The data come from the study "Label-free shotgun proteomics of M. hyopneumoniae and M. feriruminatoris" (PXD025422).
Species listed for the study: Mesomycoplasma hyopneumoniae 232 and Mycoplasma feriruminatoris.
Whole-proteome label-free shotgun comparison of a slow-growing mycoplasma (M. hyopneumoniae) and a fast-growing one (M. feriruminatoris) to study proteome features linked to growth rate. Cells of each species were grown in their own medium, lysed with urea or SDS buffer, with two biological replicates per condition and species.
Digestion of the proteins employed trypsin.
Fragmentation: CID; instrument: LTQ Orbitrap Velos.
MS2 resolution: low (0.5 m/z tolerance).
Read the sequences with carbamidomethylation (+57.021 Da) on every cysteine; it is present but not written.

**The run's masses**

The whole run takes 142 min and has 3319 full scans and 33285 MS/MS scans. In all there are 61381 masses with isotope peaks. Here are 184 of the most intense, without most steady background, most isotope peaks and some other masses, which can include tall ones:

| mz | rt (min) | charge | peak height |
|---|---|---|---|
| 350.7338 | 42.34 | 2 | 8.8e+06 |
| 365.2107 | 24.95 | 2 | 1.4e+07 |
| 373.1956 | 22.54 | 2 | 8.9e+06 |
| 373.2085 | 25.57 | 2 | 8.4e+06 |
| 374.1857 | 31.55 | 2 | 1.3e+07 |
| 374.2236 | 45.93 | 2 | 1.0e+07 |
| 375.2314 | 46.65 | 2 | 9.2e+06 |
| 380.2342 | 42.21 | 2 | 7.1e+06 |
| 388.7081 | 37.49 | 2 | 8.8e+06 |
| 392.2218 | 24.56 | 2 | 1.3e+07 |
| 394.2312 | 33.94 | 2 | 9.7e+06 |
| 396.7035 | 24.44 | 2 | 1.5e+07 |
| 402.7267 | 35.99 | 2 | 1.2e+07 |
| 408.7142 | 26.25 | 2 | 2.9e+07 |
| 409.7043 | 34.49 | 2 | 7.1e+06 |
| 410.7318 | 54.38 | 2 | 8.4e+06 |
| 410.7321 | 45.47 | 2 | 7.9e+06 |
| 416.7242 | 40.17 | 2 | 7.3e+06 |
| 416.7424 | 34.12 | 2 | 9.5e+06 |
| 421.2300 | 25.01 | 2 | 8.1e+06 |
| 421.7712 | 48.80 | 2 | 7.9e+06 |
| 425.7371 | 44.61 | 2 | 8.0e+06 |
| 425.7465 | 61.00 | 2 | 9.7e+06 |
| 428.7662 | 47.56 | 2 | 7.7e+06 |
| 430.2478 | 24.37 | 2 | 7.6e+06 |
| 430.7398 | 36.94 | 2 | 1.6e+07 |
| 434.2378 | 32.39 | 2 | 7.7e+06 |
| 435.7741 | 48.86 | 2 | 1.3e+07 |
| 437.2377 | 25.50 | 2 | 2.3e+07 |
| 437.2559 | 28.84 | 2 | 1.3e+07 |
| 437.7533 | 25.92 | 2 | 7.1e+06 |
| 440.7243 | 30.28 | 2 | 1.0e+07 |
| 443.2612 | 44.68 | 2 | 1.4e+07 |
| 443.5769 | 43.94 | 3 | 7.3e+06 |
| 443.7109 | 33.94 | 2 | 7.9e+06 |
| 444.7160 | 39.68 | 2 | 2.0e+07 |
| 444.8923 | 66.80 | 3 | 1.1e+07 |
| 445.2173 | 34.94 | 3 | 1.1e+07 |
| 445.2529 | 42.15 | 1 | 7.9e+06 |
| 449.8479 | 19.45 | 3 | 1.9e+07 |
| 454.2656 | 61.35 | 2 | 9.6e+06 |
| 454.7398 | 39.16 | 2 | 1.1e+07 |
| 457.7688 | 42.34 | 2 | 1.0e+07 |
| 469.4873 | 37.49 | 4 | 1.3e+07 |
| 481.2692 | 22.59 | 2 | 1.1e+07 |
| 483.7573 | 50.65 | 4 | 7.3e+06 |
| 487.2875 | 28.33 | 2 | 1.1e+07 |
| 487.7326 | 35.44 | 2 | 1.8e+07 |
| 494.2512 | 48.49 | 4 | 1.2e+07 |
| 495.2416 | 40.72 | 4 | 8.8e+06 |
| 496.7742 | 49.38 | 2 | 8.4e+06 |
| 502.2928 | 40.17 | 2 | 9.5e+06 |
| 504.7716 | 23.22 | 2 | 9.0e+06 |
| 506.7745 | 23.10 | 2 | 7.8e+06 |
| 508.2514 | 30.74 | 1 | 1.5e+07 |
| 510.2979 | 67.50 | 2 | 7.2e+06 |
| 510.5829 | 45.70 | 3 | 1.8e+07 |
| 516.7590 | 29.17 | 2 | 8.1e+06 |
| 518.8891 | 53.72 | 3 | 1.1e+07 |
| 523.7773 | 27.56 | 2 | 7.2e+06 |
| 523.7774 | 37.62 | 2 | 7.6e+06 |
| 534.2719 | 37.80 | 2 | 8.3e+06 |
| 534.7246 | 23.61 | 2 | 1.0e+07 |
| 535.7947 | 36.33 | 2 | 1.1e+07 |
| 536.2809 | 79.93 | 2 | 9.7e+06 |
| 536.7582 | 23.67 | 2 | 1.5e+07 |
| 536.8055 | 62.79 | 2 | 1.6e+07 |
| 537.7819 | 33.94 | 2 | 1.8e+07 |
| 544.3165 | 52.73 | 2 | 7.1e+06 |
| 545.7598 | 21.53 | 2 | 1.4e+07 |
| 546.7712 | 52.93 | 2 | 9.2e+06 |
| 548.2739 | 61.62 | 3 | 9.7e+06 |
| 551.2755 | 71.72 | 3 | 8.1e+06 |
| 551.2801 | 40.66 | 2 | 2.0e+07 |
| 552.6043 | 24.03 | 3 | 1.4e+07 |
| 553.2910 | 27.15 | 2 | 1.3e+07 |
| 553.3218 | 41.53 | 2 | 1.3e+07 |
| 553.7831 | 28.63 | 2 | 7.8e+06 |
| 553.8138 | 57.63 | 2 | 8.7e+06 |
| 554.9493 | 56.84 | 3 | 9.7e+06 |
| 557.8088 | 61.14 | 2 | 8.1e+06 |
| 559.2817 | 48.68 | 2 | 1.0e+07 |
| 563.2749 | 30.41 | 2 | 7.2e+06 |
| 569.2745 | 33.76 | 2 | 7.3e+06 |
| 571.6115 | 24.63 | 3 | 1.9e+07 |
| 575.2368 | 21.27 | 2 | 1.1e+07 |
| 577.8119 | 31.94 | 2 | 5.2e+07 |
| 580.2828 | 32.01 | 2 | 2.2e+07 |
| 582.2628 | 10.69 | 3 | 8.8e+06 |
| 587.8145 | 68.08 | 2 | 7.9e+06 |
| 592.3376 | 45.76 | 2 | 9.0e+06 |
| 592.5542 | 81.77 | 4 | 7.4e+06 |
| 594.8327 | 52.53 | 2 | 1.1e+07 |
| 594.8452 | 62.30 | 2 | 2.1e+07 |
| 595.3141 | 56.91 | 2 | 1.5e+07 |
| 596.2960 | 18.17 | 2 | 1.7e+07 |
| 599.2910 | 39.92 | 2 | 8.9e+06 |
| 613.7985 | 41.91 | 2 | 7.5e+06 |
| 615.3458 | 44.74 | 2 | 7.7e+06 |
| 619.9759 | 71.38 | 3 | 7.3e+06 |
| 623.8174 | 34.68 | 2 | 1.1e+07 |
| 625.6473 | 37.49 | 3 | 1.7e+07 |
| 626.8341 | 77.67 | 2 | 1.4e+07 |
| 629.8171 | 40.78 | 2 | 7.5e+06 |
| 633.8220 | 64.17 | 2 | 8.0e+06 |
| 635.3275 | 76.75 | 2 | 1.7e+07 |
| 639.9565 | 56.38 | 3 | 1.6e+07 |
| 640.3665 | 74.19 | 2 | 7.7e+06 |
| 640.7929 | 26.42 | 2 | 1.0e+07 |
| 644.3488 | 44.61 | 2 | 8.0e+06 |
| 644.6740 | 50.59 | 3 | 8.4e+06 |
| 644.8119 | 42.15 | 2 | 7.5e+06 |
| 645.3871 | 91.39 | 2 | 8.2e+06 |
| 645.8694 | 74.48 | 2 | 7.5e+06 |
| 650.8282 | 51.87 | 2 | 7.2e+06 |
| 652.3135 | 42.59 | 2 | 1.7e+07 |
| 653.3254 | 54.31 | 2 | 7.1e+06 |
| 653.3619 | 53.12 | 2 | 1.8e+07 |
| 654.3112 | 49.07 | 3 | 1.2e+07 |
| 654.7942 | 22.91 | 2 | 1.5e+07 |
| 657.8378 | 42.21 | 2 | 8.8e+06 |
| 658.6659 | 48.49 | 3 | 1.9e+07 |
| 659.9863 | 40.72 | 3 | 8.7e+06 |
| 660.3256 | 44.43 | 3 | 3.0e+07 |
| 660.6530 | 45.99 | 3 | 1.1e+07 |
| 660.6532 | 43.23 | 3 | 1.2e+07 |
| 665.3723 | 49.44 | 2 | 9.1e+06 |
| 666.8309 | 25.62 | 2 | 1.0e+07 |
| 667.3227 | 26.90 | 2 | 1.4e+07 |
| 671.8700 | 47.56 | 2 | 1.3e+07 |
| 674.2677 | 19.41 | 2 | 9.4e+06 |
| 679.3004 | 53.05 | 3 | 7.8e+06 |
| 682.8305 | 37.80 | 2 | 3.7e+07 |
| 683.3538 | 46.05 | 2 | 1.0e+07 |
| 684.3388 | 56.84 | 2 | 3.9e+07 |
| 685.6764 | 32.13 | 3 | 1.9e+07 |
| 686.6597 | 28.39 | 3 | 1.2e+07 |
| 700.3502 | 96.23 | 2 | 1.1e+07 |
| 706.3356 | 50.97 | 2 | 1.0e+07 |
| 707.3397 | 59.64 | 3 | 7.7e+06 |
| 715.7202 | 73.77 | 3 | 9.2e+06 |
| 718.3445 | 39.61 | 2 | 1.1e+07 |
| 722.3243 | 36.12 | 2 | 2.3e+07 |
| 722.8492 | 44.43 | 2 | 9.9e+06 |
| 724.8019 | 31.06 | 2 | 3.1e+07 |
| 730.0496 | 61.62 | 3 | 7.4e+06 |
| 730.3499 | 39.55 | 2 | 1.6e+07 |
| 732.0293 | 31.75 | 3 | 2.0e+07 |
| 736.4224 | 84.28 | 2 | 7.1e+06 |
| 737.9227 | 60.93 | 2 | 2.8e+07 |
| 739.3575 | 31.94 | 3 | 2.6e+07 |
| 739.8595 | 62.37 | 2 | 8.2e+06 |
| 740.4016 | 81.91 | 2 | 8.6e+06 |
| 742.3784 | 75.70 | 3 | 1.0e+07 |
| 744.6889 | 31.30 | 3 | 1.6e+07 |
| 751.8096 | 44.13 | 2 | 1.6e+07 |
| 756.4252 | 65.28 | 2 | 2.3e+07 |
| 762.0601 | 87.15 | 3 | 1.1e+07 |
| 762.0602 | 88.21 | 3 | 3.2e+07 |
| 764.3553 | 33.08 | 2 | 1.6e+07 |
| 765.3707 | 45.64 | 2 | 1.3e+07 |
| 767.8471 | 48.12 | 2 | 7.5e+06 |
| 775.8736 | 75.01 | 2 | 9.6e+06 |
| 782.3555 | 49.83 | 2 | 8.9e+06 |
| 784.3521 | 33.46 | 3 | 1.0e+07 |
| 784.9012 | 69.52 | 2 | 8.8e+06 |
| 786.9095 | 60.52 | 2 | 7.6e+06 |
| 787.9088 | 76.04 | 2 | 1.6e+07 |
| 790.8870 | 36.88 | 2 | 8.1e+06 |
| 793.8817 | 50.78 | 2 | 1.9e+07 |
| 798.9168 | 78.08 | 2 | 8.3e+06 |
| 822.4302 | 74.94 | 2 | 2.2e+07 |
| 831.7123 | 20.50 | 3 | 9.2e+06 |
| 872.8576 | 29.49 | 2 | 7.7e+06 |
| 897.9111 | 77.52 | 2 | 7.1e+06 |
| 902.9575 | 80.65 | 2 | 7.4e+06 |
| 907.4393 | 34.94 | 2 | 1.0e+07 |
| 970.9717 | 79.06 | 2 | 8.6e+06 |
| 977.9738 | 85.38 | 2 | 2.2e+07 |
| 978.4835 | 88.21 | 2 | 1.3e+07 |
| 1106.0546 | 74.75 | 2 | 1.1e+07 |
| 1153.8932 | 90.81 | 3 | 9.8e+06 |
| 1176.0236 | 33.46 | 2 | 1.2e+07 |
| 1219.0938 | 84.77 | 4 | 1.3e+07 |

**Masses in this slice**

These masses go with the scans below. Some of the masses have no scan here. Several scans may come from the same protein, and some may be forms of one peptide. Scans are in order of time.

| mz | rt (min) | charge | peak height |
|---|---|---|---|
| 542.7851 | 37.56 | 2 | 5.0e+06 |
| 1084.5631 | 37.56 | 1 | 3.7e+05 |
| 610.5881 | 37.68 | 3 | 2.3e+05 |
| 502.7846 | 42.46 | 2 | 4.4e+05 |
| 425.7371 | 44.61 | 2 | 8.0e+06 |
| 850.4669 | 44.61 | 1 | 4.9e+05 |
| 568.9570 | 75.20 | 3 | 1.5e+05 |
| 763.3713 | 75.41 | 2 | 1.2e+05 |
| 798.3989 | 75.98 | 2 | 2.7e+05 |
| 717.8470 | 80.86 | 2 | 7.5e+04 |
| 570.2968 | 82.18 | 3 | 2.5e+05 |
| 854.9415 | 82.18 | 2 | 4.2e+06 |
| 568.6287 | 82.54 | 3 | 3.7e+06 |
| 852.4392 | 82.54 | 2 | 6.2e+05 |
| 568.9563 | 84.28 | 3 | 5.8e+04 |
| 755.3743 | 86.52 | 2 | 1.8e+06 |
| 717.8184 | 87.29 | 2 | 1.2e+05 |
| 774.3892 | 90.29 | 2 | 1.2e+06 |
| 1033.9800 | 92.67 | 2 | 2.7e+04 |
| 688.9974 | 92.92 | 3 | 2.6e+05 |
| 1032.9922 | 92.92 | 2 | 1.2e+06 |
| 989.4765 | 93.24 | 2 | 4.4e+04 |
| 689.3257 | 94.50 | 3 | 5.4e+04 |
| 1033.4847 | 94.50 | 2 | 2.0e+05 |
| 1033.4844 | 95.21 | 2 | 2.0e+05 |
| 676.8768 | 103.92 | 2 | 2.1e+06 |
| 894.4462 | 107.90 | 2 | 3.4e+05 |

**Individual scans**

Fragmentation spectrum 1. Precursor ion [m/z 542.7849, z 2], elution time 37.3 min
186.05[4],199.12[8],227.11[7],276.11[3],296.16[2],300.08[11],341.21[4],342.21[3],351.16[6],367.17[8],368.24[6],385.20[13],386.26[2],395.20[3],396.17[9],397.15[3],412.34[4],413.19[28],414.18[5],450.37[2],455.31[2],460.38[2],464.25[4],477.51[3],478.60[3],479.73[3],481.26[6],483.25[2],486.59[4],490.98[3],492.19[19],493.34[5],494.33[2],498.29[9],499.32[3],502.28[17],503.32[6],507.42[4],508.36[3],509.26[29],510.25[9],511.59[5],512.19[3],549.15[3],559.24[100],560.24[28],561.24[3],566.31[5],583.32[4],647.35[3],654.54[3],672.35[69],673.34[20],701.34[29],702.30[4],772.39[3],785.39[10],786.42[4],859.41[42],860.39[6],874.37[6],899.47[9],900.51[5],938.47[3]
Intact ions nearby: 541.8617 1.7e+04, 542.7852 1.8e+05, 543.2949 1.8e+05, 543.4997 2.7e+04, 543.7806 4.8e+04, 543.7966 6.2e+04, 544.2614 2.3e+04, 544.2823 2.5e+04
Assignments:
276.11,y2
502.28,y4
559.24,y5
672.35,y6
785.39,y7
899.47,y8
186.05,b2
300.08,b3
413.19,b4
583.32,b6
938.47,b9
395.20,b4-H2O
396.17,b4-NH3
509.26,b5-NH3
566.31,b6-NH3
385.20,a4
498.29,a5 or y9-H2O 2+
397.15,b4-NH3 isotope
414.18,b4 isotope
503.32,y4 isotope
510.25,b5-NH3 isotope
560.24,y5 isotope
673.34,y6 isotope
786.42,y7 isotope
900.51,y8 isotope
Call: ANNLIGPEEK
How sure: 99%
Protein: P146 adhesin like-protein, p97 paralog (p146, Q5ZZM3, Mesomycoplasma hyopneumoniae)

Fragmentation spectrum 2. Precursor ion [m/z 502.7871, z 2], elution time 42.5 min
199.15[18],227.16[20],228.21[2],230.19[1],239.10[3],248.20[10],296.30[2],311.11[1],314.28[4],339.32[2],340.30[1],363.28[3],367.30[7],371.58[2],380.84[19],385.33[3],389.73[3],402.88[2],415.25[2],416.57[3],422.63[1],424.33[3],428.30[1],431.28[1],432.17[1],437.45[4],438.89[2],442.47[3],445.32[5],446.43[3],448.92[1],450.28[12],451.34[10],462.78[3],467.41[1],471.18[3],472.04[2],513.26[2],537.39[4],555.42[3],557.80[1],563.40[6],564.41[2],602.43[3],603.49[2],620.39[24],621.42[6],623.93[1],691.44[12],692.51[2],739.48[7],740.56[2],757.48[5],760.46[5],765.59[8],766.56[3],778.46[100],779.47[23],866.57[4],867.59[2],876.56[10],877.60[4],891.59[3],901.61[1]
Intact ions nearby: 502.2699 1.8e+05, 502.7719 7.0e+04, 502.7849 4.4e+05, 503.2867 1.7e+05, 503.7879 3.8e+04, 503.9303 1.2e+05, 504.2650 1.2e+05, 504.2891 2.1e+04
Assignments:
248.20,y2
363.28,y3
450.28,y4
563.40,y5
620.39,y6
691.44,y7
778.46,y8
389.73,y8 2+
891.59,y9
227.16,b2
314.28,b3
385.33,b4
442.47,b5
555.42,b6
757.48,b8
602.43,y6-H2O
760.46,y8-H2O
380.84,y8-H2O 2+
367.30,b4-H2O
424.33,b5-H2O
537.39,b6-H2O
739.48,b8-H2O
199.15,a2
564.41,y5 isotope
621.42,y6 isotope
692.51,y7 isotope
740.56,b8-H2O isotope
779.47,y8 isotope
Call: LLSAGISDTK
How sure: 99%
Protein: P146 adhesin like-protein, p97 paralog (p146, Q5ZZM3, Mesomycoplasma hyopneumoniae)

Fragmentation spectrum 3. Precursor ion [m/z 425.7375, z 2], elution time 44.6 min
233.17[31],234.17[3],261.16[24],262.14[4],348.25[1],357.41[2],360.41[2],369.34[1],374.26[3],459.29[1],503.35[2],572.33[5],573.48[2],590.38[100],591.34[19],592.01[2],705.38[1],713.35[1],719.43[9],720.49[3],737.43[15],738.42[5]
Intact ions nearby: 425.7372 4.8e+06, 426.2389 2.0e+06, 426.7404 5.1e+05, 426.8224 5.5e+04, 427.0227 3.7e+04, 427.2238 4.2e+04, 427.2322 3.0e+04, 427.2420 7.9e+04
Assignments:
374.26,y3
503.35,y4
590.38,y5
737.43,y6
348.25,b3
357.41,y3-NH3
719.43,y6-H2O
459.29,b4-H2O
233.17,a2
261.16,y2 or b2
591.34,y5 isotope
738.42,y6 isotope
Call: IFSELNK
How sure: 99%
Protein: P146 adhesin like-protein, p97 paralog (p146, Q5ZZM3, Mesomycoplasma hyopneumoniae)

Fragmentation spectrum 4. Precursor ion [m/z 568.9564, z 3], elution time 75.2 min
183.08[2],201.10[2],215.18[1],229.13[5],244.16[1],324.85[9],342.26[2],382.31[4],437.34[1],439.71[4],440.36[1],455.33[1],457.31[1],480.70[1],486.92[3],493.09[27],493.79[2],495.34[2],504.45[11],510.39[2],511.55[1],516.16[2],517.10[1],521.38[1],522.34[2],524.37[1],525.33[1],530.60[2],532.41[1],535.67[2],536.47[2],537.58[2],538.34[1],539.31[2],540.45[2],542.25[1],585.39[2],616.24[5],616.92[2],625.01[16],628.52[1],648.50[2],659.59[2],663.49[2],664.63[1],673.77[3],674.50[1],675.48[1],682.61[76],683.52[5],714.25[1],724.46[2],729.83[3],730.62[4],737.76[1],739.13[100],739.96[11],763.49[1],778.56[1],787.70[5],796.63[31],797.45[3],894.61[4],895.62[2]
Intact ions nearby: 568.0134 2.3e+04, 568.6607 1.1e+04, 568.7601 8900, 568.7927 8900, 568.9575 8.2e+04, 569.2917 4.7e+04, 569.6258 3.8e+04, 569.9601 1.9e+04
Assignments:
648.50,y5
324.85,y5 2+
382.31,y6 2+
439.71,y7 2+
504.45,y8 2+
625.01,y10 2+
682.61,y11 2+
739.13,y12 2+
493.09,y12 3+
796.63,y13 2+
229.13,b2
495.34,y8-H2O 2+
729.83,y12-H2O 2+
201.10,a2
Call: LDLN[+0.9840]QIEDDGIFRR
How sure: 95%
Protein: P146 adhesin like-protein, p97 paralog (p146, Q5ZZM3, Mesomycoplasma hyopneumoniae)

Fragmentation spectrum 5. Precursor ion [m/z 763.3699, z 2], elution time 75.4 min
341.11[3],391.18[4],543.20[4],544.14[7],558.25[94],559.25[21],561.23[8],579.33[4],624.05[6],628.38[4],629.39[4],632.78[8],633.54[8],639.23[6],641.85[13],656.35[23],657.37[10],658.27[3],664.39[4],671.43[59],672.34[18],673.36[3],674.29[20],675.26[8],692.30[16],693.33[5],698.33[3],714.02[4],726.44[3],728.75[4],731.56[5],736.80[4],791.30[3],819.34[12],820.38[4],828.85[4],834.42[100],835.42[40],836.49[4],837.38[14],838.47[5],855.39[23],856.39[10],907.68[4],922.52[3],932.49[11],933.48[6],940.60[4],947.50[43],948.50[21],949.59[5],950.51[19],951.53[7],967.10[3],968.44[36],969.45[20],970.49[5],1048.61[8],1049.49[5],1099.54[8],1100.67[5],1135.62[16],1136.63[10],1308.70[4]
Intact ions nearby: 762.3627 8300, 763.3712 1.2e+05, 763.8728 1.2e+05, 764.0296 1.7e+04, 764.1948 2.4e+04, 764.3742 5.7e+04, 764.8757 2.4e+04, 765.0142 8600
Assignments:
558.25,y5
671.43,y6
834.42,y7
947.50,y8
1048.61,y9
1135.62,y10
641.85,y11 2+
391.18,b3
579.33,b5
692.30,b6
855.39,b7
968.44,b8
1308.70,b11
561.23,b5-H2O
674.29,b6-H2O
837.38,b7-H2O
950.51,b8-H2O
664.39,a6
559.25,y5 isotope
672.34,y6 isotope
675.26,b6-H2O isotope
693.33,b6 isotope
835.42,y7 isotope
838.47,b7-H2O isotope
856.39,b7 isotope
948.50,y8 isotope
951.53,b8-H2O isotope
969.45,b8 isotope
1049.49,y9 isotope
1136.63,y10 isotope
Call: GWM[+15.9949]STLYLPNEAK
How sure: 99%
Protein: P146 adhesin like-protein, p97 paralog (p146, Q5ZZM3, Mesomycoplasma hyopneumoniae)

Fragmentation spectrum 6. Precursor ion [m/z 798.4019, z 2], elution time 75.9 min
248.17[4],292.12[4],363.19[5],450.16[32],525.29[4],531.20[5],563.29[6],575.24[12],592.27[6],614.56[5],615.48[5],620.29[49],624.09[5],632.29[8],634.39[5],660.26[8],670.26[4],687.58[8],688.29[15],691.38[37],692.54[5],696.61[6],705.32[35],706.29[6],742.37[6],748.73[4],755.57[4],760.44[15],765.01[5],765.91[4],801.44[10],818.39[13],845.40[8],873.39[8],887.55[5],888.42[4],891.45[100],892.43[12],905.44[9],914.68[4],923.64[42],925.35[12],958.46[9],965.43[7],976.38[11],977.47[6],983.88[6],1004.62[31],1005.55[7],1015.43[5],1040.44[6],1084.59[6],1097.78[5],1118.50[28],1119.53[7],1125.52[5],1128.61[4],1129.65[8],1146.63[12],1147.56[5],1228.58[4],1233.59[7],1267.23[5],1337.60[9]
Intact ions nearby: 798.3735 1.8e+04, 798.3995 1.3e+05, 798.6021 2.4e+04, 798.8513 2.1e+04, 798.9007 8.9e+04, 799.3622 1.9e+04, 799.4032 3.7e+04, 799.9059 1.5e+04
Against scan 2, the neutral mass is about 591.23 Da heavier. Recurring here: scan 2's y2, y3, y4, y5, y6, y7 and y9. Moved by the same mass: that scan's b2 to 818.39 (b7 here), b3 to 905.44 (b8 here), b4 to 976.38 (b9 here), b6 to 1146.63 (b11 here).
Assignments:
248.17,y2
363.19,y3
450.16,y4
563.29,y5
620.29,y6
691.38,y7
891.45,y9
1004.62,y10
1118.50,y11
592.27,b5
705.32,b6
818.39,b7
905.44,b8
976.38,b9
1146.63,b11
1233.59,b12
760.44,y8-H2O
873.39,y9-H2O
1228.58,y12-H2O
575.24,b5-NH3
688.29,b6-NH3
801.44,b7-NH3
887.55,b8-H2O
958.46,b9-H2O
1015.43,b10-H2O
1128.61,b11-H2O
1129.65,b11-NH3
692.54,y7 isotope
706.29,b6 isotope
892.43,y9 isotope
977.47,b9 isotope
1119.53,y11 isotope
1147.56,b11 isotope
Call: ADYQNLLSAGISDTK
How sure: 99%
Protein: P146 adhesin like-protein, p97 paralog (p146, Q5ZZM3, Mesomycoplasma hyopneumoniae)

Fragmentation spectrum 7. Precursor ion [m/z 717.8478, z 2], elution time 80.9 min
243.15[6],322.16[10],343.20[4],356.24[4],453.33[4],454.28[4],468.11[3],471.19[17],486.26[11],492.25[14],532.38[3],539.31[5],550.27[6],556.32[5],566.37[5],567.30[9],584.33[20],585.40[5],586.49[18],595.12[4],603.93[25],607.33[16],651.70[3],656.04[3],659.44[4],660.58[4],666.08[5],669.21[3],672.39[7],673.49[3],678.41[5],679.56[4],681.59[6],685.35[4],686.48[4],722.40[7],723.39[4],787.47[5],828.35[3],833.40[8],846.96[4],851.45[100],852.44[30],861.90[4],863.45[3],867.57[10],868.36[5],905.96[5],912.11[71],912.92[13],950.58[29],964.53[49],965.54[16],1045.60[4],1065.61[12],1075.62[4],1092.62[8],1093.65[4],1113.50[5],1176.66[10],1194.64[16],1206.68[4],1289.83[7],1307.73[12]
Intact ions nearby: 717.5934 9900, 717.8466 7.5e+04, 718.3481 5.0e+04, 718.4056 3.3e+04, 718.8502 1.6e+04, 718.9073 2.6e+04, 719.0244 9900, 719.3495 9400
Assignments:
322.16,y2
492.25,y4
607.33,y5
722.40,y6
851.45,y7
964.53,y8
1092.62,y9
1206.68,y10
603.93,y10 2+
343.20,b3
471.19,b4
584.33,b5
828.35,b7
1113.50,b10
833.40,y7-H2O
1075.62,y9-NH3
453.33,b4-H2O
454.28,b4-NH3
566.37,b5-H2O
567.30,b5-NH3
556.32,a5
685.35,a6
585.40,b5 isotope
723.39,y6 isotope
852.44,y7 isotope
965.54,y8 isotope
1093.65,y9 isotope
Call: DLNQIEDDGIFR
How sure: 99%
Protein: P146 adhesin like-protein, p97 paralog (p146, Q5ZZM3, Mesomycoplasma hyopneumoniae)

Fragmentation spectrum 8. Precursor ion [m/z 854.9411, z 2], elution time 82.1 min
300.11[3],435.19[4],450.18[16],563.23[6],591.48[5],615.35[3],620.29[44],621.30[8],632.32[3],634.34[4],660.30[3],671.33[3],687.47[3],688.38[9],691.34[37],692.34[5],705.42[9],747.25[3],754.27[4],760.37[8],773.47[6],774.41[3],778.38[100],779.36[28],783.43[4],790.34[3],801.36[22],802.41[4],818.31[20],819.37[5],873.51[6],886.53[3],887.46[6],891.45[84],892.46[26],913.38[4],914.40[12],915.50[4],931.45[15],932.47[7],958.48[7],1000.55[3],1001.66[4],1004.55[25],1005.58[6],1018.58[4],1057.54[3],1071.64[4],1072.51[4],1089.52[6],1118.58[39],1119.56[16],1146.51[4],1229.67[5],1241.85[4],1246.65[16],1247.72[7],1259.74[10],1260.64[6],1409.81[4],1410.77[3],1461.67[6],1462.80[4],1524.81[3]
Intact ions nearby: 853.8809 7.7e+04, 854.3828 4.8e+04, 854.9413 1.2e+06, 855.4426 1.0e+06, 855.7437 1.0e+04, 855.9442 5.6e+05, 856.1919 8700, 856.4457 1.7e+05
Compared with scan 6, the neutral mass is about 113.08 Da heavier. Recurring here: scan 6's y4, y6, y7, y9, y10 and y11. Shifted by that mass: scan 6's b6 to 818.31 (b7 here), b7 to 931.45 (b8 here), b8 to 1018.58 (b9 here), b9 to 1089.52 (b10 here), b11 to 1259.74 (b12 here).
Assignments:
450.18,y4
620.29,y6
691.34,y7
778.38,y8
891.45,y9
1004.55,y10
1118.58,y11
1246.65,y12
1409.81,y13
1524.81,y14
300.11,b3
818.31,b7
931.45,b8
1018.58,b9
1089.52,b10
1146.51,b11
1259.74,b12
1461.67,b14
760.37,y8-H2O
873.51,y9-H2O
1229.67,y12-NH3
688.38,b6-NH3
801.36,b7-NH3
913.38,b8-H2O
914.40,b8-NH3
1000.55,b9-H2O
1071.64,b10-H2O
435.19,a4
790.34,a7
705.42,b6 or y13 2+
621.30,y6 isotope
692.34,y7 isotope
779.36,y8 isotope
802.41,b7-NH3 isotope
819.37,b7 isotope
892.46,y9 isotope
915.50,b8-NH3 isotope
932.47,b8 isotope
1005.58,y10 isotope
1119.56,y11 isotope
1247.72,y12 isotope
1260.64,b12 isotope
1410.77,y13 isotope
1462.80,b14 isotope
Call: LADYQNLLSAGISDTK
How sure: 99%
Protein: P146 adhesin like-protein, p97 paralog (p146, Q5ZZM3, Mesomycoplasma hyopneumoniae)

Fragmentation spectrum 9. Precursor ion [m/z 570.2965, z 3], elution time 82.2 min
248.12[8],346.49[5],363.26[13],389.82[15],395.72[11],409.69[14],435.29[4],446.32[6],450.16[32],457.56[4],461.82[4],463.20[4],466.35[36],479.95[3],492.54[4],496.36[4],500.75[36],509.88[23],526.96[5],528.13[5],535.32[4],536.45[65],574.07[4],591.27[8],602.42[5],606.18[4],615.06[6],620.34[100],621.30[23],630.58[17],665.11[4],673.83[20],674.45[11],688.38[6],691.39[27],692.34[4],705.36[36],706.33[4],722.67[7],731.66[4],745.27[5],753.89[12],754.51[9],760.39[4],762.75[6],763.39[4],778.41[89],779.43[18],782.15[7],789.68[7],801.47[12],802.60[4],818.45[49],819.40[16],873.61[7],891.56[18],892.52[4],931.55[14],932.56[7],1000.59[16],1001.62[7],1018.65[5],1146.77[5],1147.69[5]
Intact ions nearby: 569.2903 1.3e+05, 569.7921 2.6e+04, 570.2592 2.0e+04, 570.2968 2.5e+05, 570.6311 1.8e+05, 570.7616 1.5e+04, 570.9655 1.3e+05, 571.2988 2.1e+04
Same neutral mass as scan 8, at another charge and at about the same time. Recurring here: scan 8's b7, b8, b9, y4, y6, y7, y8 and y9.
Assignments:
248.12,y2
363.26,y3
450.16,y4
620.34,y6
691.39,y7
778.41,y8
389.82,y8 2+
891.56,y9
446.32,y9 2+
463.20,b4
591.27,b5
818.45,b7
409.69,b7 2+
931.55,b8
466.35,b8 2+
1018.65,b9
509.88,b9 2+
630.58,b12 2+
673.83,b13 2+
602.42,y6-H2O
760.39,y8-H2O
753.89,y14-H2O 2+
688.38,b6-NH3
801.47,b7-NH3
1000.59,b9-H2O
500.75,b9-H2O 2+
536.45,b10-H2O 2+
435.29,a4
705.36,b6 or y13 2+
621.30,y6 isotope
692.34,y7 isotope
779.43,y8 isotope
802.60,b7-NH3 isotope
819.40,b7 isotope
892.52,y9 isotope
932.56,b8 isotope
1001.62,b9-H2O isotope
Call: LADYQNLLSAGISDTK
How sure: 99%
Protein: P146 adhesin like-protein, p97 paralog (p146, Q5ZZM3, Mesomycoplasma hyopneumoniae)

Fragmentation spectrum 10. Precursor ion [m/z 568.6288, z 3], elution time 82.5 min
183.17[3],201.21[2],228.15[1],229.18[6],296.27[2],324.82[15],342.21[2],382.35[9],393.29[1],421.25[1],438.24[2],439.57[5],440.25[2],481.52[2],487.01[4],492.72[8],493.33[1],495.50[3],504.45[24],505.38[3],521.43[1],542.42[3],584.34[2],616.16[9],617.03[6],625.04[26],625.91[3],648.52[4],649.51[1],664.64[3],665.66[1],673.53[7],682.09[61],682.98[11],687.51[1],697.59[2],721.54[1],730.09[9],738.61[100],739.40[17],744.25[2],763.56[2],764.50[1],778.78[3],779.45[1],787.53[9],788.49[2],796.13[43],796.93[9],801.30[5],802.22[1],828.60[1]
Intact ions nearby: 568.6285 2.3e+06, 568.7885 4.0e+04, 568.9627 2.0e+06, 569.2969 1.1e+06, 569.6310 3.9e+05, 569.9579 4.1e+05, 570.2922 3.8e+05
Relative to scan 4, the neutral mass is about 0.98 Da lighter. Recurring here: scan 4's b2, y5, y5 2+, y6 2+, y8 2+, y10 2+, y12 3+ and y13 2+.
Assignments:
648.52,y5
324.82,y5 2+
382.35,y6 2+
504.45,y8 2+
625.04,y10 2+
682.09,y11 2+
738.61,y12 2+
492.72,y12 3+
796.13,y13 2+
229.18,b2
342.21,b3
584.34,b5
201.21,a2
616.16,y10-H2O 2+ or y10-NH3 2+
649.51,y5 isotope
Call: LDLNQIEDDGIFRR
How sure: 99%
Protein: P146 adhesin like-protein, p97 paralog (p146, Q5ZZM3, Mesomycoplasma hyopneumoniae)

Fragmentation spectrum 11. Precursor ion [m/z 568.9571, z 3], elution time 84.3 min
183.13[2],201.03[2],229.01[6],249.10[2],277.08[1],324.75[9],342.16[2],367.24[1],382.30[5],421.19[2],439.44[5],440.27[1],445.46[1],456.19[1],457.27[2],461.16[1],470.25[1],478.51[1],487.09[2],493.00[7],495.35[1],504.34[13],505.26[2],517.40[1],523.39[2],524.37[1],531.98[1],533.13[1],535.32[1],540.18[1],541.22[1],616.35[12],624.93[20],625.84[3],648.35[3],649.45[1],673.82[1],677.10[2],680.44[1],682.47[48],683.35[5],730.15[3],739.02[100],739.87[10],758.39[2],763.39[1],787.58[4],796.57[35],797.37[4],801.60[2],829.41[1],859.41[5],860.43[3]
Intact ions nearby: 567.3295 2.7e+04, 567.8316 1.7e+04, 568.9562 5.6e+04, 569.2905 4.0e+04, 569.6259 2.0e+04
The same precursor as scan 4, but 9 min later. The peaks in common include that scan's y5 2+, y6 2+, y8 2+, y10 2+, y11 2+, y12 2+, y12 3+ and y13 2+.
Assignments:
648.35,y5
324.75,y5 2+
382.30,y6 2+
504.34,y8 2+
624.93,y10 2+
682.47,y11 2+
739.02,y12 2+
493.00,y12 3+
796.57,y13 2+
229.01,b2
342.16,b3
787.58,y13-H2O 2+
649.45,y5 isotope
Call: LDLN[+0.9840]QIEDDGIFRR
How sure: 95%
Protein: P146 adhesin like-protein, p97 paralog (p146, Q5ZZM3, Mesomycoplasma hyopneumoniae)

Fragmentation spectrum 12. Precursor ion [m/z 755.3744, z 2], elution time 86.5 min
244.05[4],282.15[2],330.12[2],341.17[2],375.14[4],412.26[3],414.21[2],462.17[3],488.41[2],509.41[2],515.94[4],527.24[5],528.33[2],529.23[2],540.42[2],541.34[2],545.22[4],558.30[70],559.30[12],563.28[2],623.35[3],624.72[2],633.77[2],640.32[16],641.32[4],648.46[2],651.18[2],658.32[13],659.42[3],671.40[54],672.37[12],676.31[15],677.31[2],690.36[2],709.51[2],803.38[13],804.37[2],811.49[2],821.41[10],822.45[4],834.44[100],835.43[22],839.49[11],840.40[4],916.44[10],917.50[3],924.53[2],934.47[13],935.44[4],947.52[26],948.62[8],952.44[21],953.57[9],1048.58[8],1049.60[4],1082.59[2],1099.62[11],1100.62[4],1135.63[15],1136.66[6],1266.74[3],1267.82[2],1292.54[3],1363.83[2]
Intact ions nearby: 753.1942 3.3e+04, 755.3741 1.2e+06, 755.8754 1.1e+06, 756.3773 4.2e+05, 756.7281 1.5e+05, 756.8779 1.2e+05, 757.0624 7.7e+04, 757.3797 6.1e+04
Compared with scan 5, this peptide measures about 15.99 Da lighter. The peaks in common include scan 5's y5, y6, y7, y8, y9 and y10. Moved by the same mass: that scan's b3 to 375.14, b5 to 563.28, b6 to 676.31, b7 to 839.49, b8 to 952.44.
Assignments:
558.30,y5
671.40,y6
834.44,y7
947.52,y8
1048.58,y9
1135.63,y10
1266.74,y11
244.05,b2
375.14,b3
462.17,b4
563.28,b5
676.31,b6
839.49,b7
952.44,b8
1292.54,b11
330.12,y3-NH3
515.94,y9-H2O 2+
545.22,b5-H2O
658.32,b6-H2O
821.41,b7-H2O
934.47,b8-H2O
924.53,a8
559.30,y5 isotope
659.42,b6-H2O isotope
672.37,y6 isotope
677.31,b6 isotope
822.45,b7-H2O isotope
835.43,y7 isotope
840.40,b7 isotope
948.62,y8 isotope
953.57,b8 isotope
1136.66,y10 isotope
1267.82,y11 isotope
Call: GWMSTLYLPNEAK
How sure: 99%
Protein: P146 adhesin like-protein, p97 paralog (p146, Q5ZZM3, Mesomycoplasma hyopneumoniae)

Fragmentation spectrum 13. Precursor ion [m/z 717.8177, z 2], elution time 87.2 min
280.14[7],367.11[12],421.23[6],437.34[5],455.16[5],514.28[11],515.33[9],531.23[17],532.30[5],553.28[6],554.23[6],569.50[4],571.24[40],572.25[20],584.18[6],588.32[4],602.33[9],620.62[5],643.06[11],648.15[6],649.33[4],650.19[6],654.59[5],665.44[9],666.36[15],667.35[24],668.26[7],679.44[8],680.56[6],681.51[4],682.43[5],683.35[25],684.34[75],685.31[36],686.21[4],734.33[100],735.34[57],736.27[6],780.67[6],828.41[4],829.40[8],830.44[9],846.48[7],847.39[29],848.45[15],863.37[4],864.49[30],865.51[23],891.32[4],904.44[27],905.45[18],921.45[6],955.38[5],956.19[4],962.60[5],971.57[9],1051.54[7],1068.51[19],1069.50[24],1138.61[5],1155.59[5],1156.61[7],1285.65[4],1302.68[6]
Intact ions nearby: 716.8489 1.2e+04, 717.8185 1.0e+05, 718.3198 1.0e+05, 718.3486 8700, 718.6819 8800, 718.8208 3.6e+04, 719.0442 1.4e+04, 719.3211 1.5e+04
Assignments:
280.14,y2
367.11,y3
514.28,y4
571.24,y5
734.33,y6
847.39,y7
904.44,y8
531.23,b5
588.32,b6
864.49,b8
921.45,b9
1068.51,b10
1155.59,b11
1302.68,b12
553.28,y5-H2O
829.40,y7-H2O
830.44,y7-NH3
683.35,b7-H2O
684.34,b7-NH3
846.48,b8-H2O
1051.54,b10-NH3
1138.61,b11-NH3
1285.65,b12-NH3
532.30,b5 isotope
572.25,y5 isotope
685.31,b7-NH3 isotope
735.34,y6 isotope
848.45,y7 isotope
905.45,y8 isotope
Call: SSNNQGIYGFSFN
How sure: 99%
Protein: P146 adhesin like-protein, p97 paralog (p146, Q5ZZM3, Mesomycoplasma hyopneumoniae)

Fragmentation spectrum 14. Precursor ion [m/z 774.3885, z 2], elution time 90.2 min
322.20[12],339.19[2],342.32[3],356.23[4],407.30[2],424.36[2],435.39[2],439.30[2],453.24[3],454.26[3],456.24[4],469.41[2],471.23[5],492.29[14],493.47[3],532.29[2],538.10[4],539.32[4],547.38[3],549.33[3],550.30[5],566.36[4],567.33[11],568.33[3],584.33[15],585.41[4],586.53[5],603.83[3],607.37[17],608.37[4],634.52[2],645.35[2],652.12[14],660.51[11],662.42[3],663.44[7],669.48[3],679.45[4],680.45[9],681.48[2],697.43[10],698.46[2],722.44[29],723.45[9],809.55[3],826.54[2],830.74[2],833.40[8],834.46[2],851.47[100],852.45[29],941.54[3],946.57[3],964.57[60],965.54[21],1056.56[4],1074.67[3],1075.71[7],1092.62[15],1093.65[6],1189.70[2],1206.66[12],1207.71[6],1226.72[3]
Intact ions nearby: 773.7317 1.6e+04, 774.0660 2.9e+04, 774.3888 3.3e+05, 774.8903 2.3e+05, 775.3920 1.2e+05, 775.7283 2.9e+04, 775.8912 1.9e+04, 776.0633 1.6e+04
Relative to scan 7, the neutral mass is about 113.08 Da heavier. The peaks in common include that scan's y4, y5, y6, y7, y8, y9, y10 and y10 2+. Shifted by that mass: that scan's b3 to 456.24 (b4 here), b4 to 584.33 (b5 here), b5 to 697.43 (b6 here), b7 to 941.54 (b8 here), b10 to 1226.72 (b11 here).
Assignments:
322.20,y2
435.39,y3
492.29,y4
607.37,y5
722.44,y6
851.47,y7
964.57,y8
1092.62,y9
1206.66,y10
603.83,y10 2+
660.51,y11 2+
342.32,b3
456.24,b4
584.33,b5
697.43,b6
826.54,b7
941.54,b8
1056.56,b9
1226.72,b11
833.40,y7-H2O
946.57,y8-H2O
1074.67,y9-H2O
1189.70,y10-NH3
439.30,b4-NH3
566.36,b5-H2O
567.33,b5-NH3
679.45,b6-H2O
680.45,b6-NH3
809.55,b7-NH3
669.48,a6
493.47,y4 isotope
568.33,b5-NH3 isotope
585.41,b5 isotope
608.37,y5 isotope
681.48,b6-NH3 isotope
698.46,b6 isotope
723.45,y6 isotope
852.45,y7 isotope
965.54,y8 isotope
1093.65,y9 isotope
1207.71,y10 isotope
Call: LDLNQIEDDGIFR
How sure: 99%
Protein: P146 adhesin like-protein, p97 paralog (p146, Q5ZZM3, Mesomycoplasma hyopneumoniae)

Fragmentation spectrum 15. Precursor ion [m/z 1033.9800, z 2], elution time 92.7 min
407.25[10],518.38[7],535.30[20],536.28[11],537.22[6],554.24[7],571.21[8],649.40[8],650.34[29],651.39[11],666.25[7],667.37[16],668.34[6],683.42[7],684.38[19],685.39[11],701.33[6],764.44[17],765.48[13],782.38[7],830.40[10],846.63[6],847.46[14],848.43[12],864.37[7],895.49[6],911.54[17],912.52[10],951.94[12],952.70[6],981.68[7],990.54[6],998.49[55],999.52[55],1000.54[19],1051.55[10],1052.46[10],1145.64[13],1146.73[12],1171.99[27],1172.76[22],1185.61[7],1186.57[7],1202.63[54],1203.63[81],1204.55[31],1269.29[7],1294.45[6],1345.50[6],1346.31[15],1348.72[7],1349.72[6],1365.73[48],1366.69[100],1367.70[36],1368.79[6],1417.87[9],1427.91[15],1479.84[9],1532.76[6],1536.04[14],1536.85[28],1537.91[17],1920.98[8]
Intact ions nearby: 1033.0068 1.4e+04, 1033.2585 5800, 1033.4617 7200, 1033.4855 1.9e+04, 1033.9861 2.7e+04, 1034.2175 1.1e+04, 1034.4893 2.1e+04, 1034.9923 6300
Against scan 13, the neutral mass is about 632.32 Da heavier. Recurring here: that scan's b8. Moved by the same mass: that scan's y2 to 912.52 (y7 here), y5 to 1203.63 (y10 here), y6 to 1366.69 (y11 here), y7 to 1479.84 (y12 here), y8 to 1536.85 (y13 here).
Assignments:
407.25,y3
535.30,y4
650.34,y5
765.48,y6
912.52,y7
1203.63,y10
1366.69,y11
1479.84,y12
1536.85,y13
990.54,y17 2+
701.33,b7
864.37,b8
1532.76,b14
1920.98,b17
518.38,y4-NH3
895.49,y7-NH3
1185.61,y10-H2O
1348.72,y11-H2O
571.21,b6-NH3
683.42,b7-H2O
684.38,b7-NH3
846.63,b8-H2O
847.46,b8-NH3
1051.55,b10-NH3
651.39,y5 isotope
685.39,b7-NH3 isotope
1204.55,y10 isotope
1367.70,y11 isotope
1537.91,y13 isotope
Call: SSNNQGIYGFSFN[+0.9840]N[+0.9840]QFLK
How sure: 65%
Not ruled out: SSNNQGIYGFSFN[+0.9840]NQ[+0.9840]FLK [5%]; something else [30%]
The fragments leave the site open.
Protein: P146 adhesin like-protein, p97 paralog (p146, Q5ZZM3, Mesomycoplasma hyopneumoniae), if the peptide is right

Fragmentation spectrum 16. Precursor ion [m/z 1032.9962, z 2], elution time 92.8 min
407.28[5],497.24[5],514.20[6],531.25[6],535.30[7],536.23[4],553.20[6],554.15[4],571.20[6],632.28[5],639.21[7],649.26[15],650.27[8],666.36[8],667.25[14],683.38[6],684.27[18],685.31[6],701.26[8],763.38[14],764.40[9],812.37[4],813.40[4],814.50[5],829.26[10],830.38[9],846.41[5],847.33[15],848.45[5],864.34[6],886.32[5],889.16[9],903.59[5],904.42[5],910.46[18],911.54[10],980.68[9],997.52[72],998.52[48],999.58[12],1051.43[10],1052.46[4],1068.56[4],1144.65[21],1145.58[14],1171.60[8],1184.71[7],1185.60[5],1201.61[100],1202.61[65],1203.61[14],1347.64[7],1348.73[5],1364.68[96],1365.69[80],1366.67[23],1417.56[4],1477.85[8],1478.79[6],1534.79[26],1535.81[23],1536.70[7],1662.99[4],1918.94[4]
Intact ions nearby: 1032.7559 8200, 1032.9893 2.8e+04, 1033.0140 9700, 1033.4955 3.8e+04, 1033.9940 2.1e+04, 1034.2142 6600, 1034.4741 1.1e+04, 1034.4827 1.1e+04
Against scan 13, this peptide measures about 630.36 Da heavier. The peaks in common include that scan's b5, b8 and b10. Shifted by that mass: that scan's y2 to 910.46 (y7 here), y3 to 997.52 (y8 here), y4 to 1144.65 (y9 here), y5 to 1201.61 (y10 here), y6 to 1364.68 (y11 here).
Assignments:
407.28,y3
535.30,y4
649.26,y5
763.38,y6
910.46,y7
997.52,y8
1144.65,y9
1201.61,y10
1364.68,y11
1477.85,y12
1534.79,y13
1662.99,y14
889.16,y15 2+
531.25,b5
701.26,b7
864.34,b8
1068.56,b10
1918.94,b17
632.28,y5-NH3
1184.71,y10-NH3
1347.64,y11-NH3
980.68,y17-H2O 2+
514.20,b5-NH3
571.20,b6-NH3
683.38,b7-H2O
684.27,b7-NH3
846.41,b8-H2O
847.33,b8-NH3
1051.43,b10-NH3
650.27,y5 isotope
685.31,b7-NH3 isotope
848.45,b8-NH3 isotope
911.54,y7 isotope
998.52,y8 isotope
1052.46,b10-NH3 isotope
1145.58,y9 isotope
1185.60,y10-NH3 isotope
1202.61,y10 isotope
1348.73,y11-NH3 isotope
1365.69,y11 isotope
1478.79,y12 isotope
1535.81,y13 isotope
Call: SSNNQGIYGFSFNNQFLK
How sure: 99%
Protein: P146 adhesin like-protein, p97 paralog (p146, Q5ZZM3, Mesomycoplasma hyopneumoniae)

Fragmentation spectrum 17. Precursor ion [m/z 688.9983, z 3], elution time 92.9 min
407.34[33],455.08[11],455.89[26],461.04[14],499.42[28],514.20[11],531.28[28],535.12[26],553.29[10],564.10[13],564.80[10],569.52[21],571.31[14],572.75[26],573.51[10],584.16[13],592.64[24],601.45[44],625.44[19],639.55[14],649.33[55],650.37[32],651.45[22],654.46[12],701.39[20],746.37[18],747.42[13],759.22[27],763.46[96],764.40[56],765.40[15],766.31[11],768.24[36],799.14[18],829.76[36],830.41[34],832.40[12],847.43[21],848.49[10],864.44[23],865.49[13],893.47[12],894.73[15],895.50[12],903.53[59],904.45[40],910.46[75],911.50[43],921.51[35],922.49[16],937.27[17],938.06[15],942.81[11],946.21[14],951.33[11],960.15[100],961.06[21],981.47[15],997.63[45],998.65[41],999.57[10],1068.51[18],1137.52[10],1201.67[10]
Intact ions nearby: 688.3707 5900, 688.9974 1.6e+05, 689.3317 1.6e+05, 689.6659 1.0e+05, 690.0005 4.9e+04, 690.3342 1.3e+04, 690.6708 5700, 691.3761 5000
Same neutral mass as scan 16, in a different charge state and at about the same time. Shared peaks include that scan's b8, b10, y3, y5, y6, y7, y8 and y10.
Assignments:
407.34,y3
649.33,y5
763.46,y6
910.46,y7
997.63,y8
499.42,y8 2+
572.75,y9 2+
1201.67,y10
601.45,y10 2+
768.24,y13 2+
946.21,y16 2+
531.28,b5
701.39,b7
864.44,b8
921.51,b9
1068.51,b10
829.76,b15 2+
903.53,b16 2+
960.15,b17 2+
514.20,b5-NH3
571.31,b6-NH3
847.43,b8-NH3
569.52,b11-H2O 2+
535.12,b10 2+ or y4
764.40,y6 isotope
848.49,b8-NH3 isotope
865.49,b8 isotope
911.50,y7 isotope
922.49,b9 isotope
Call: SSNNQGIYGFSFNNQFLK
How sure: 99%
Protein: P146 adhesin like-protein, p97 paralog (p146, Q5ZZM3, Mesomycoplasma hyopneumoniae)

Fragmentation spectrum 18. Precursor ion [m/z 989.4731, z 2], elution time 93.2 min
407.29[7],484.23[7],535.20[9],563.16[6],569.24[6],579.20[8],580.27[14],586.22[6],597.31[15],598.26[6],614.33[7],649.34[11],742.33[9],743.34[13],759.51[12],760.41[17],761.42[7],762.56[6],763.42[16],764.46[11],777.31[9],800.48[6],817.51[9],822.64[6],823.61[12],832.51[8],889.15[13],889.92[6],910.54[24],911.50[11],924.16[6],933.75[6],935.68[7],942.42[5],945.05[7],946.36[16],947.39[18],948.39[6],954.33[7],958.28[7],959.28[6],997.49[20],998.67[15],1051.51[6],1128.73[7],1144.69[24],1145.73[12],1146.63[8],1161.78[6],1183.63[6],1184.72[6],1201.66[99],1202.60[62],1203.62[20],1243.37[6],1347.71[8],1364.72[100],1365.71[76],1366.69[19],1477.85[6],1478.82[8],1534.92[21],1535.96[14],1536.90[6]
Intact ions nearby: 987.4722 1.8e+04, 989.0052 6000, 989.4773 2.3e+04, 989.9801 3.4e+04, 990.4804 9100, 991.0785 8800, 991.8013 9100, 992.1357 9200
Relative to scan 17, this peptide measures about 87.04 Da lighter. The peaks in common include that scan's y3, y5, y6, y7, y8, y10 and y16 2+. Moved by the same mass: that scan's b7 to 614.33 (b6 here), b8 to 777.31 (b7 here).
Assignments:
407.29,y3
535.20,y4
649.34,y5
763.42,y6
910.54,y7
997.49,y8
1144.69,y9
1201.66,y10
1364.72,y11
1477.85,y12
1534.92,y13
889.15,y15 2+
946.36,y16 2+
614.33,b6
777.31,b7
1183.63,y10-H2O
1184.72,y10-NH3
1347.71,y11-NH3
484.23,b5-NH3
597.31,b6-NH3
759.51,b7-H2O
760.41,b7-NH3
817.51,b8-NH3
1051.51,b10-NH3
586.22,a6
598.26,b6-NH3 isotope
761.42,b7-NH3 isotope
911.50,y7 isotope
998.67,y8 isotope
1145.73,y9 isotope
1202.60,y10 isotope
1365.71,y11 isotope
1535.96,y13 isotope
Call: SNNQGIYGFSFNNQFLK
How sure: 99%
Protein: P146 adhesin like-protein, p97 paralog (p146, Q5ZZM3, Mesomycoplasma hyopneumoniae)

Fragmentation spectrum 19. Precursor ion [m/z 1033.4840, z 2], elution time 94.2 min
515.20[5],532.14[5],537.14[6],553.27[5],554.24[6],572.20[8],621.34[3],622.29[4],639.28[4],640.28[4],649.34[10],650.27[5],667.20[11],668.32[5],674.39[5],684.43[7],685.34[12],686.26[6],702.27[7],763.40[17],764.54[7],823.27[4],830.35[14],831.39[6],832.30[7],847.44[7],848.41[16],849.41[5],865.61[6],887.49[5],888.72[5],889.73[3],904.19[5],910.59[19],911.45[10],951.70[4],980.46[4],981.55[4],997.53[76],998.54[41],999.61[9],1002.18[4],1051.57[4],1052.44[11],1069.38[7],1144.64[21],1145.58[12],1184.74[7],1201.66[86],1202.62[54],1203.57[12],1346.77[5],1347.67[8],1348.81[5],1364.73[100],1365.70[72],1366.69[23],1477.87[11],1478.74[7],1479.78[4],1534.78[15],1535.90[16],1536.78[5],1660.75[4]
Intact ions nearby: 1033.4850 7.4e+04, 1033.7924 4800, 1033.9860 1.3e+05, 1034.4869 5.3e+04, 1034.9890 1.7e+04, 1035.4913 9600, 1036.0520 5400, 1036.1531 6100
Compared with scan 16, the neutral mass is about 0.98 Da heavier. The peaks in common include that scan's y6, y7, y8, y9, y10, y11, y12 and y13.
Assignments:
649.34,y5
763.40,y6
910.59,y7
997.53,y8
1144.64,y9
1201.66,y10
1364.73,y11
1477.87,y12
1534.78,y13
532.14,b5
702.27,b7
1069.38,b10
980.46,y8-NH3
1346.77,y11-H2O
1347.67,y11-NH3
515.20,b5-NH3
572.20,b6-NH3
684.43,b7-H2O
685.34,b7-NH3
847.44,b8-H2O
848.41,b8-NH3
1051.57,b10-H2O
1052.44,b10-NH3
674.39,a7
650.27,y5 isotope
686.26,b7-NH3 isotope
764.54,y6 isotope
849.41,b8-NH3 isotope
911.45,y7 isotope
998.54,y8 isotope
1145.58,y9 isotope
1202.62,y10 isotope
1348.81,y11-NH3 isotope
1365.70,y11 isotope
1478.74,y12 isotope
1535.90,y13 isotope
Call: SSN[+0.9840]NQGIYGFSFNNQFLK
How sure: 70%
Not ruled out: SSNN[+0.9840]QGIYGFSFNNQFLK [20%]; SSNNQ[+0.9840]GIYGFSFNNQFLK [10%]
The fragments leave the site open.
Protein: P146 adhesin like-protein, p97 paralog (p146, Q5ZZM3, Mesomycoplasma hyopneumoniae)

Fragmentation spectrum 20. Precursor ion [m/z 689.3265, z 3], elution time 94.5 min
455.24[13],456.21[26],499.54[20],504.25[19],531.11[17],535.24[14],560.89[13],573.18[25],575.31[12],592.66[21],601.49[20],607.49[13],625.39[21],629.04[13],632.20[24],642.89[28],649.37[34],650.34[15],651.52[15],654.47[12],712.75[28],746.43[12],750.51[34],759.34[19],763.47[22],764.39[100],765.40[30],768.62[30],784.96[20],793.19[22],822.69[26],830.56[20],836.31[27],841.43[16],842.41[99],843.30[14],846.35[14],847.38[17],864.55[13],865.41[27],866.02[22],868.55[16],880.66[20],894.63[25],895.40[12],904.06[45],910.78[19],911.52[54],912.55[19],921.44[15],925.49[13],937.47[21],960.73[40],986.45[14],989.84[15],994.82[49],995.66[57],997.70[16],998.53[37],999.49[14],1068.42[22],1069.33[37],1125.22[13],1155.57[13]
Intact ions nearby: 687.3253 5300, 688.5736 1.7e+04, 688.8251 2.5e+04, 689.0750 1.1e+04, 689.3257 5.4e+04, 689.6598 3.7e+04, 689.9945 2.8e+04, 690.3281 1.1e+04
Compared with scan 17, the neutral mass is about 0.98 Da heavier. The peaks in common include scan 17's b9, b10, y5 and y13 2+.
Assignments:
649.37,y5
764.39,y6
911.52,y7
998.53,y8
768.62,y13 2+
921.44,b9
1068.42,b10
1155.57,b11
830.56,b15 2+
904.06,b16 2+
960.73,b17 2+
746.43,y6-H2O
846.35,b8-H2O
847.38,b8-NH3
535.24,y4 or b10 2+
650.34,y5 isotope
765.40,y6 isotope
912.55,y7 isotope
999.49,y8 isotope
Call: SSNNQGIYGFSFN[+0.9840]NQFLK
How sure: 55%
Not ruled out: SSNNQGIYGFSFNN[+0.9840]QFLK [40%]
The fragments leave the site open.
Protein: P146 adhesin like-protein, p97 paralog (p146, Q5ZZM3, Mesomycoplasma hyopneumoniae)

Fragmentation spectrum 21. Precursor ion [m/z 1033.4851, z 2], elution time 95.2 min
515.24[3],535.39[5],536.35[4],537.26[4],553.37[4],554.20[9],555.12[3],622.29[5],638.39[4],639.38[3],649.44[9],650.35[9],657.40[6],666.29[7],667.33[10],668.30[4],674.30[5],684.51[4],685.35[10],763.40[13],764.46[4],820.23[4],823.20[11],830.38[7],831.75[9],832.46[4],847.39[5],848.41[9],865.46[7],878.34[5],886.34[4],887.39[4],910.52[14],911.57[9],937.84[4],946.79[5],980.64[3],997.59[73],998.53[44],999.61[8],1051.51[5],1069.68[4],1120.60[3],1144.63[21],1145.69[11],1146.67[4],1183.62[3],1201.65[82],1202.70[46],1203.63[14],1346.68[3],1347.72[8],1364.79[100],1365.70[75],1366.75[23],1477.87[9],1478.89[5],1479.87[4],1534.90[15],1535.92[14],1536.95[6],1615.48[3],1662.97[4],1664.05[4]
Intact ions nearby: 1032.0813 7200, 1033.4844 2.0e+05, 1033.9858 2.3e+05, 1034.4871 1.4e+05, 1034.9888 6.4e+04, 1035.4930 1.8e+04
Compared with scan 16, the neutral mass is about 0.98 Da heavier. The peaks in common include scan 16's y7, y8, y9, y10, y11, y12, y13 and y14.
Assignments:
535.39,y4
649.44,y5
763.40,y6
910.52,y7
997.59,y8
1144.63,y9
1201.65,y10
1364.79,y11
1477.87,y12
1534.90,y13
1662.97,y14
865.46,b8
980.64,y8-NH3
1183.62,y10-H2O
1346.68,y11-H2O
1347.72,y11-NH3
823.20,y14-H2O 2+
515.24,b5-NH3
685.35,b7-NH3
847.39,b8-H2O
848.41,b8-NH3
1051.51,b10-H2O
764.46,y6 isotope
911.57,y7 isotope
998.53,y8 isotope
1145.69,y9 isotope
1202.70,y10 isotope
1365.70,y11 isotope
1478.89,y12 isotope
1535.92,y13 isotope
1664.05,y14 isotope
Call: SSN[+0.9840]NQGIYGFSFNNQFLK
How sure: 50%
Not ruled out: SSNN[+0.9840]QGIYGFSFNNQFLK [30%]; SSNNQ[+0.9840]GIYGFSFNNQFLK [15%]
The fragments leave the site open.
Protein: P146 adhesin like-protein, p97 paralog (p146, Q5ZZM3, Mesomycoplasma hyopneumoniae)

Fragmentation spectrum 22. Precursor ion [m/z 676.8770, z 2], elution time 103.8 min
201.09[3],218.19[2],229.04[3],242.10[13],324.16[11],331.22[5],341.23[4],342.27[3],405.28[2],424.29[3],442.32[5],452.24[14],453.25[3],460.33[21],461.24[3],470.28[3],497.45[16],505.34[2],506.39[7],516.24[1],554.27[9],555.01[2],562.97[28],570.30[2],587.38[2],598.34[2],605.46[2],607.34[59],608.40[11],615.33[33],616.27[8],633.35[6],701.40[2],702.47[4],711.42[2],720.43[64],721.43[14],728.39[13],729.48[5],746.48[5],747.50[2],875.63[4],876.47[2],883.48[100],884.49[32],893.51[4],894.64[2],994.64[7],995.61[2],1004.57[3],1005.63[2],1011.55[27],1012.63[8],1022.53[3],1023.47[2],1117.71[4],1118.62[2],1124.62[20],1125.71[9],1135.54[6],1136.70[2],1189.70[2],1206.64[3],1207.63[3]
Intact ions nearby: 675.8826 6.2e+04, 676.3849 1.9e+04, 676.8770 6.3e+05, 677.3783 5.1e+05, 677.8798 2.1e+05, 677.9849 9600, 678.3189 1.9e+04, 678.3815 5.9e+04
Assignments:
218.19,y2
331.22,y3
460.33,y4
607.34,y5
720.43,y6
883.48,y7
1011.55,y8
506.39,y8 2+
1124.62,y9
562.97,y9 2+
229.04,b2
470.28,b4
633.35,b5
746.48,b6
893.51,b7
1022.53,b8
1135.54,b9
702.47,y6-H2O
497.45,y8-H2O 2+
324.16,b3-H2O
452.24,b4-H2O
615.33,b5-H2O
728.39,b6-H2O
1004.57,b8-H2O
1117.71,b9-H2O
554.27,y9-H2O 2+ or y9-NH3 2+
461.24,y4 isotope
608.40,y5 isotope
721.43,y6 isotope
747.50,b6 isotope
884.49,y7 isotope
894.64,b7 isotope
1012.63,y8 isotope
1023.47,b8 isotope
1125.71,y9 isotope
1136.70,b9 isotope
Call: EVLQYLFEIAK
How sure: 99%
Protein: P146 adhesin like-protein, p97 paralog (p146, Q5ZZM3, Mesomycoplasma hyopneumoniae)

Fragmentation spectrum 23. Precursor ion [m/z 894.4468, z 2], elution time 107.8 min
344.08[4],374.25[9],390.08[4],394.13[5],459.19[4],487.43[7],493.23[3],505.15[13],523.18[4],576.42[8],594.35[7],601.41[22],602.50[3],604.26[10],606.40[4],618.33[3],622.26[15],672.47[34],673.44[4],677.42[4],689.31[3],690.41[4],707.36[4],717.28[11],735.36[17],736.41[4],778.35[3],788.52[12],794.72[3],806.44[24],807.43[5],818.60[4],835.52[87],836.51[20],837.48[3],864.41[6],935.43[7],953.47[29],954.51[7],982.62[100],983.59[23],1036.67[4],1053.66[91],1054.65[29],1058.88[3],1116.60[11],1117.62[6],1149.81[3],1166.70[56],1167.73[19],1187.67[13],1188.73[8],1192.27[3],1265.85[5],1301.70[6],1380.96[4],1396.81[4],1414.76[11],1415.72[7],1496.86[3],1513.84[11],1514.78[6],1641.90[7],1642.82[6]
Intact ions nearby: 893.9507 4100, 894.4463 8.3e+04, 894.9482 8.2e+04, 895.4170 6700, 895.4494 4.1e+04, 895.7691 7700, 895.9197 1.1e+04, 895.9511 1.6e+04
Assignments:
374.25,y3
487.43,y4
601.41,y5
672.47,y6
835.52,y7
982.62,y8
1053.66,y9
1166.70,y10
1265.85,y11
1380.96,y12
523.18,b4
622.26,b5
735.36,b6
806.44,b7
953.47,b8
1116.60,b9
1187.67,b10
1301.70,b11
1414.76,b12
1513.84,b13
818.60,y7-NH3
1036.67,y9-NH3
390.08,b3-H2O
505.15,b4-H2O
604.26,b5-H2O
717.28,b6-H2O
788.52,b7-H2O
935.43,b8-H2O
1396.81,b12-H2O
1496.86,b13-NH3
594.35,a5
707.36,a6
778.35,a7
602.50,y5 isotope
673.44,y6 isotope
736.41,b6 isotope
807.43,b7 isotope
836.51,y7 isotope
954.51,b8 isotope
983.59,y8 isotope
1054.65,y9 isotope
1117.62,b9 isotope
1167.73,y10 isotope
1188.73,b10 isotope
1415.72,b12 isotope
1514.78,b13 isotope
Call: EDYDVLAFYANLVQK
How sure: 99%
Protein: P146 adhesin like-protein, p97 paralog (p146, Q5ZZM3, Mesomycoplasma hyopneumoniae)

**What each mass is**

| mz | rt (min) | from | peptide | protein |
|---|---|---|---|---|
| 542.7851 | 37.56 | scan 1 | ANNLIGPEEK | p146 |
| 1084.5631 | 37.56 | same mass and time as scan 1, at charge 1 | ANNLIGPEEK | p146 |
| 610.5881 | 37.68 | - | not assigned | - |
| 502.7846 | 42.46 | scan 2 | LLSAGISDTK | p146 |
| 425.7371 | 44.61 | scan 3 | IFSELNK | p146 |
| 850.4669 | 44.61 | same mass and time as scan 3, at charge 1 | IFSELNK | p146 |
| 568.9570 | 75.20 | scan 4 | LDLN[+0.9840]QIEDDGIFRR | p146 |
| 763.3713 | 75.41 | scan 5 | GWM[+15.9949]STLYLPNEAK | p146 |
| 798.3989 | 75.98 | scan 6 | ADYQNLLSAGISDTK | p146 |
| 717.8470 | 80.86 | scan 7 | DLNQIEDDGIFR | p146 |
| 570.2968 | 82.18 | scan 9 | LADYQNLLSAGISDTK | p146 |
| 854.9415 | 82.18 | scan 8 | LADYQNLLSAGISDTK | p146 |
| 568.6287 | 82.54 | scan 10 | LDLNQIEDDGIFRR | p146 |
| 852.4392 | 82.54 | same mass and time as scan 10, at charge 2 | LDLNQIEDDGIFRR | p146 |
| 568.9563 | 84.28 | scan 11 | LDLN[+0.9840]QIEDDGIFRR | p146 |
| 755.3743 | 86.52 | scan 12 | GWMSTLYLPNEAK | p146 |
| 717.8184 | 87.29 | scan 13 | SSNNQGIYGFSFN | p146 |
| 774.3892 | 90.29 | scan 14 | LDLNQIEDDGIFR | p146 |
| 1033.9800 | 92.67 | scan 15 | SSNNQGIYGFSFN[+0.9840]N[+0.9840]QFLK (uncertain) | p146, if the peptide is right |
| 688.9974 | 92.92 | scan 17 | SSNNQGIYGFSFNNQFLK | p146 |
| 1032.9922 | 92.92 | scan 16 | SSNNQGIYGFSFNNQFLK | p146 |
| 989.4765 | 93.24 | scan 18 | SNNQGIYGFSFNNQFLK | p146 |
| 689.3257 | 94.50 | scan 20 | SSNNQGIYGFSFN[+0.9840]NQFLK (site uncertain) | p146 |
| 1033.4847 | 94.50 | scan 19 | SSN[+0.9840]NQGIYGFSFNNQFLK (site uncertain) | p146 |
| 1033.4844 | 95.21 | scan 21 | SSN[+0.9840]NQGIYGFSFNNQFLK (site uncertain) | p146 |
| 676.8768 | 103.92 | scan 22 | EVLQYLFEIAK | p146 |
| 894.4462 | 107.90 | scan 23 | EDYDVLAFYANLVQK | p146 |

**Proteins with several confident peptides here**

- Scans 1, 2, 3, 4, 5, 6, 7, 8, 9, 10, 11, 12, 13, 14, 16, 17, 18, 19, 20, 21, 22 and 23: 14 peptides of P146 adhesin like-protein, p97 paralog (p146, Q5ZZM3, Mesomycoplasma hyopneumoniae). These scans cover residues 801-815, 819-853, 863-880, 885-897 and 900-922 of its 1317 residues. Scan 15 may belong here too.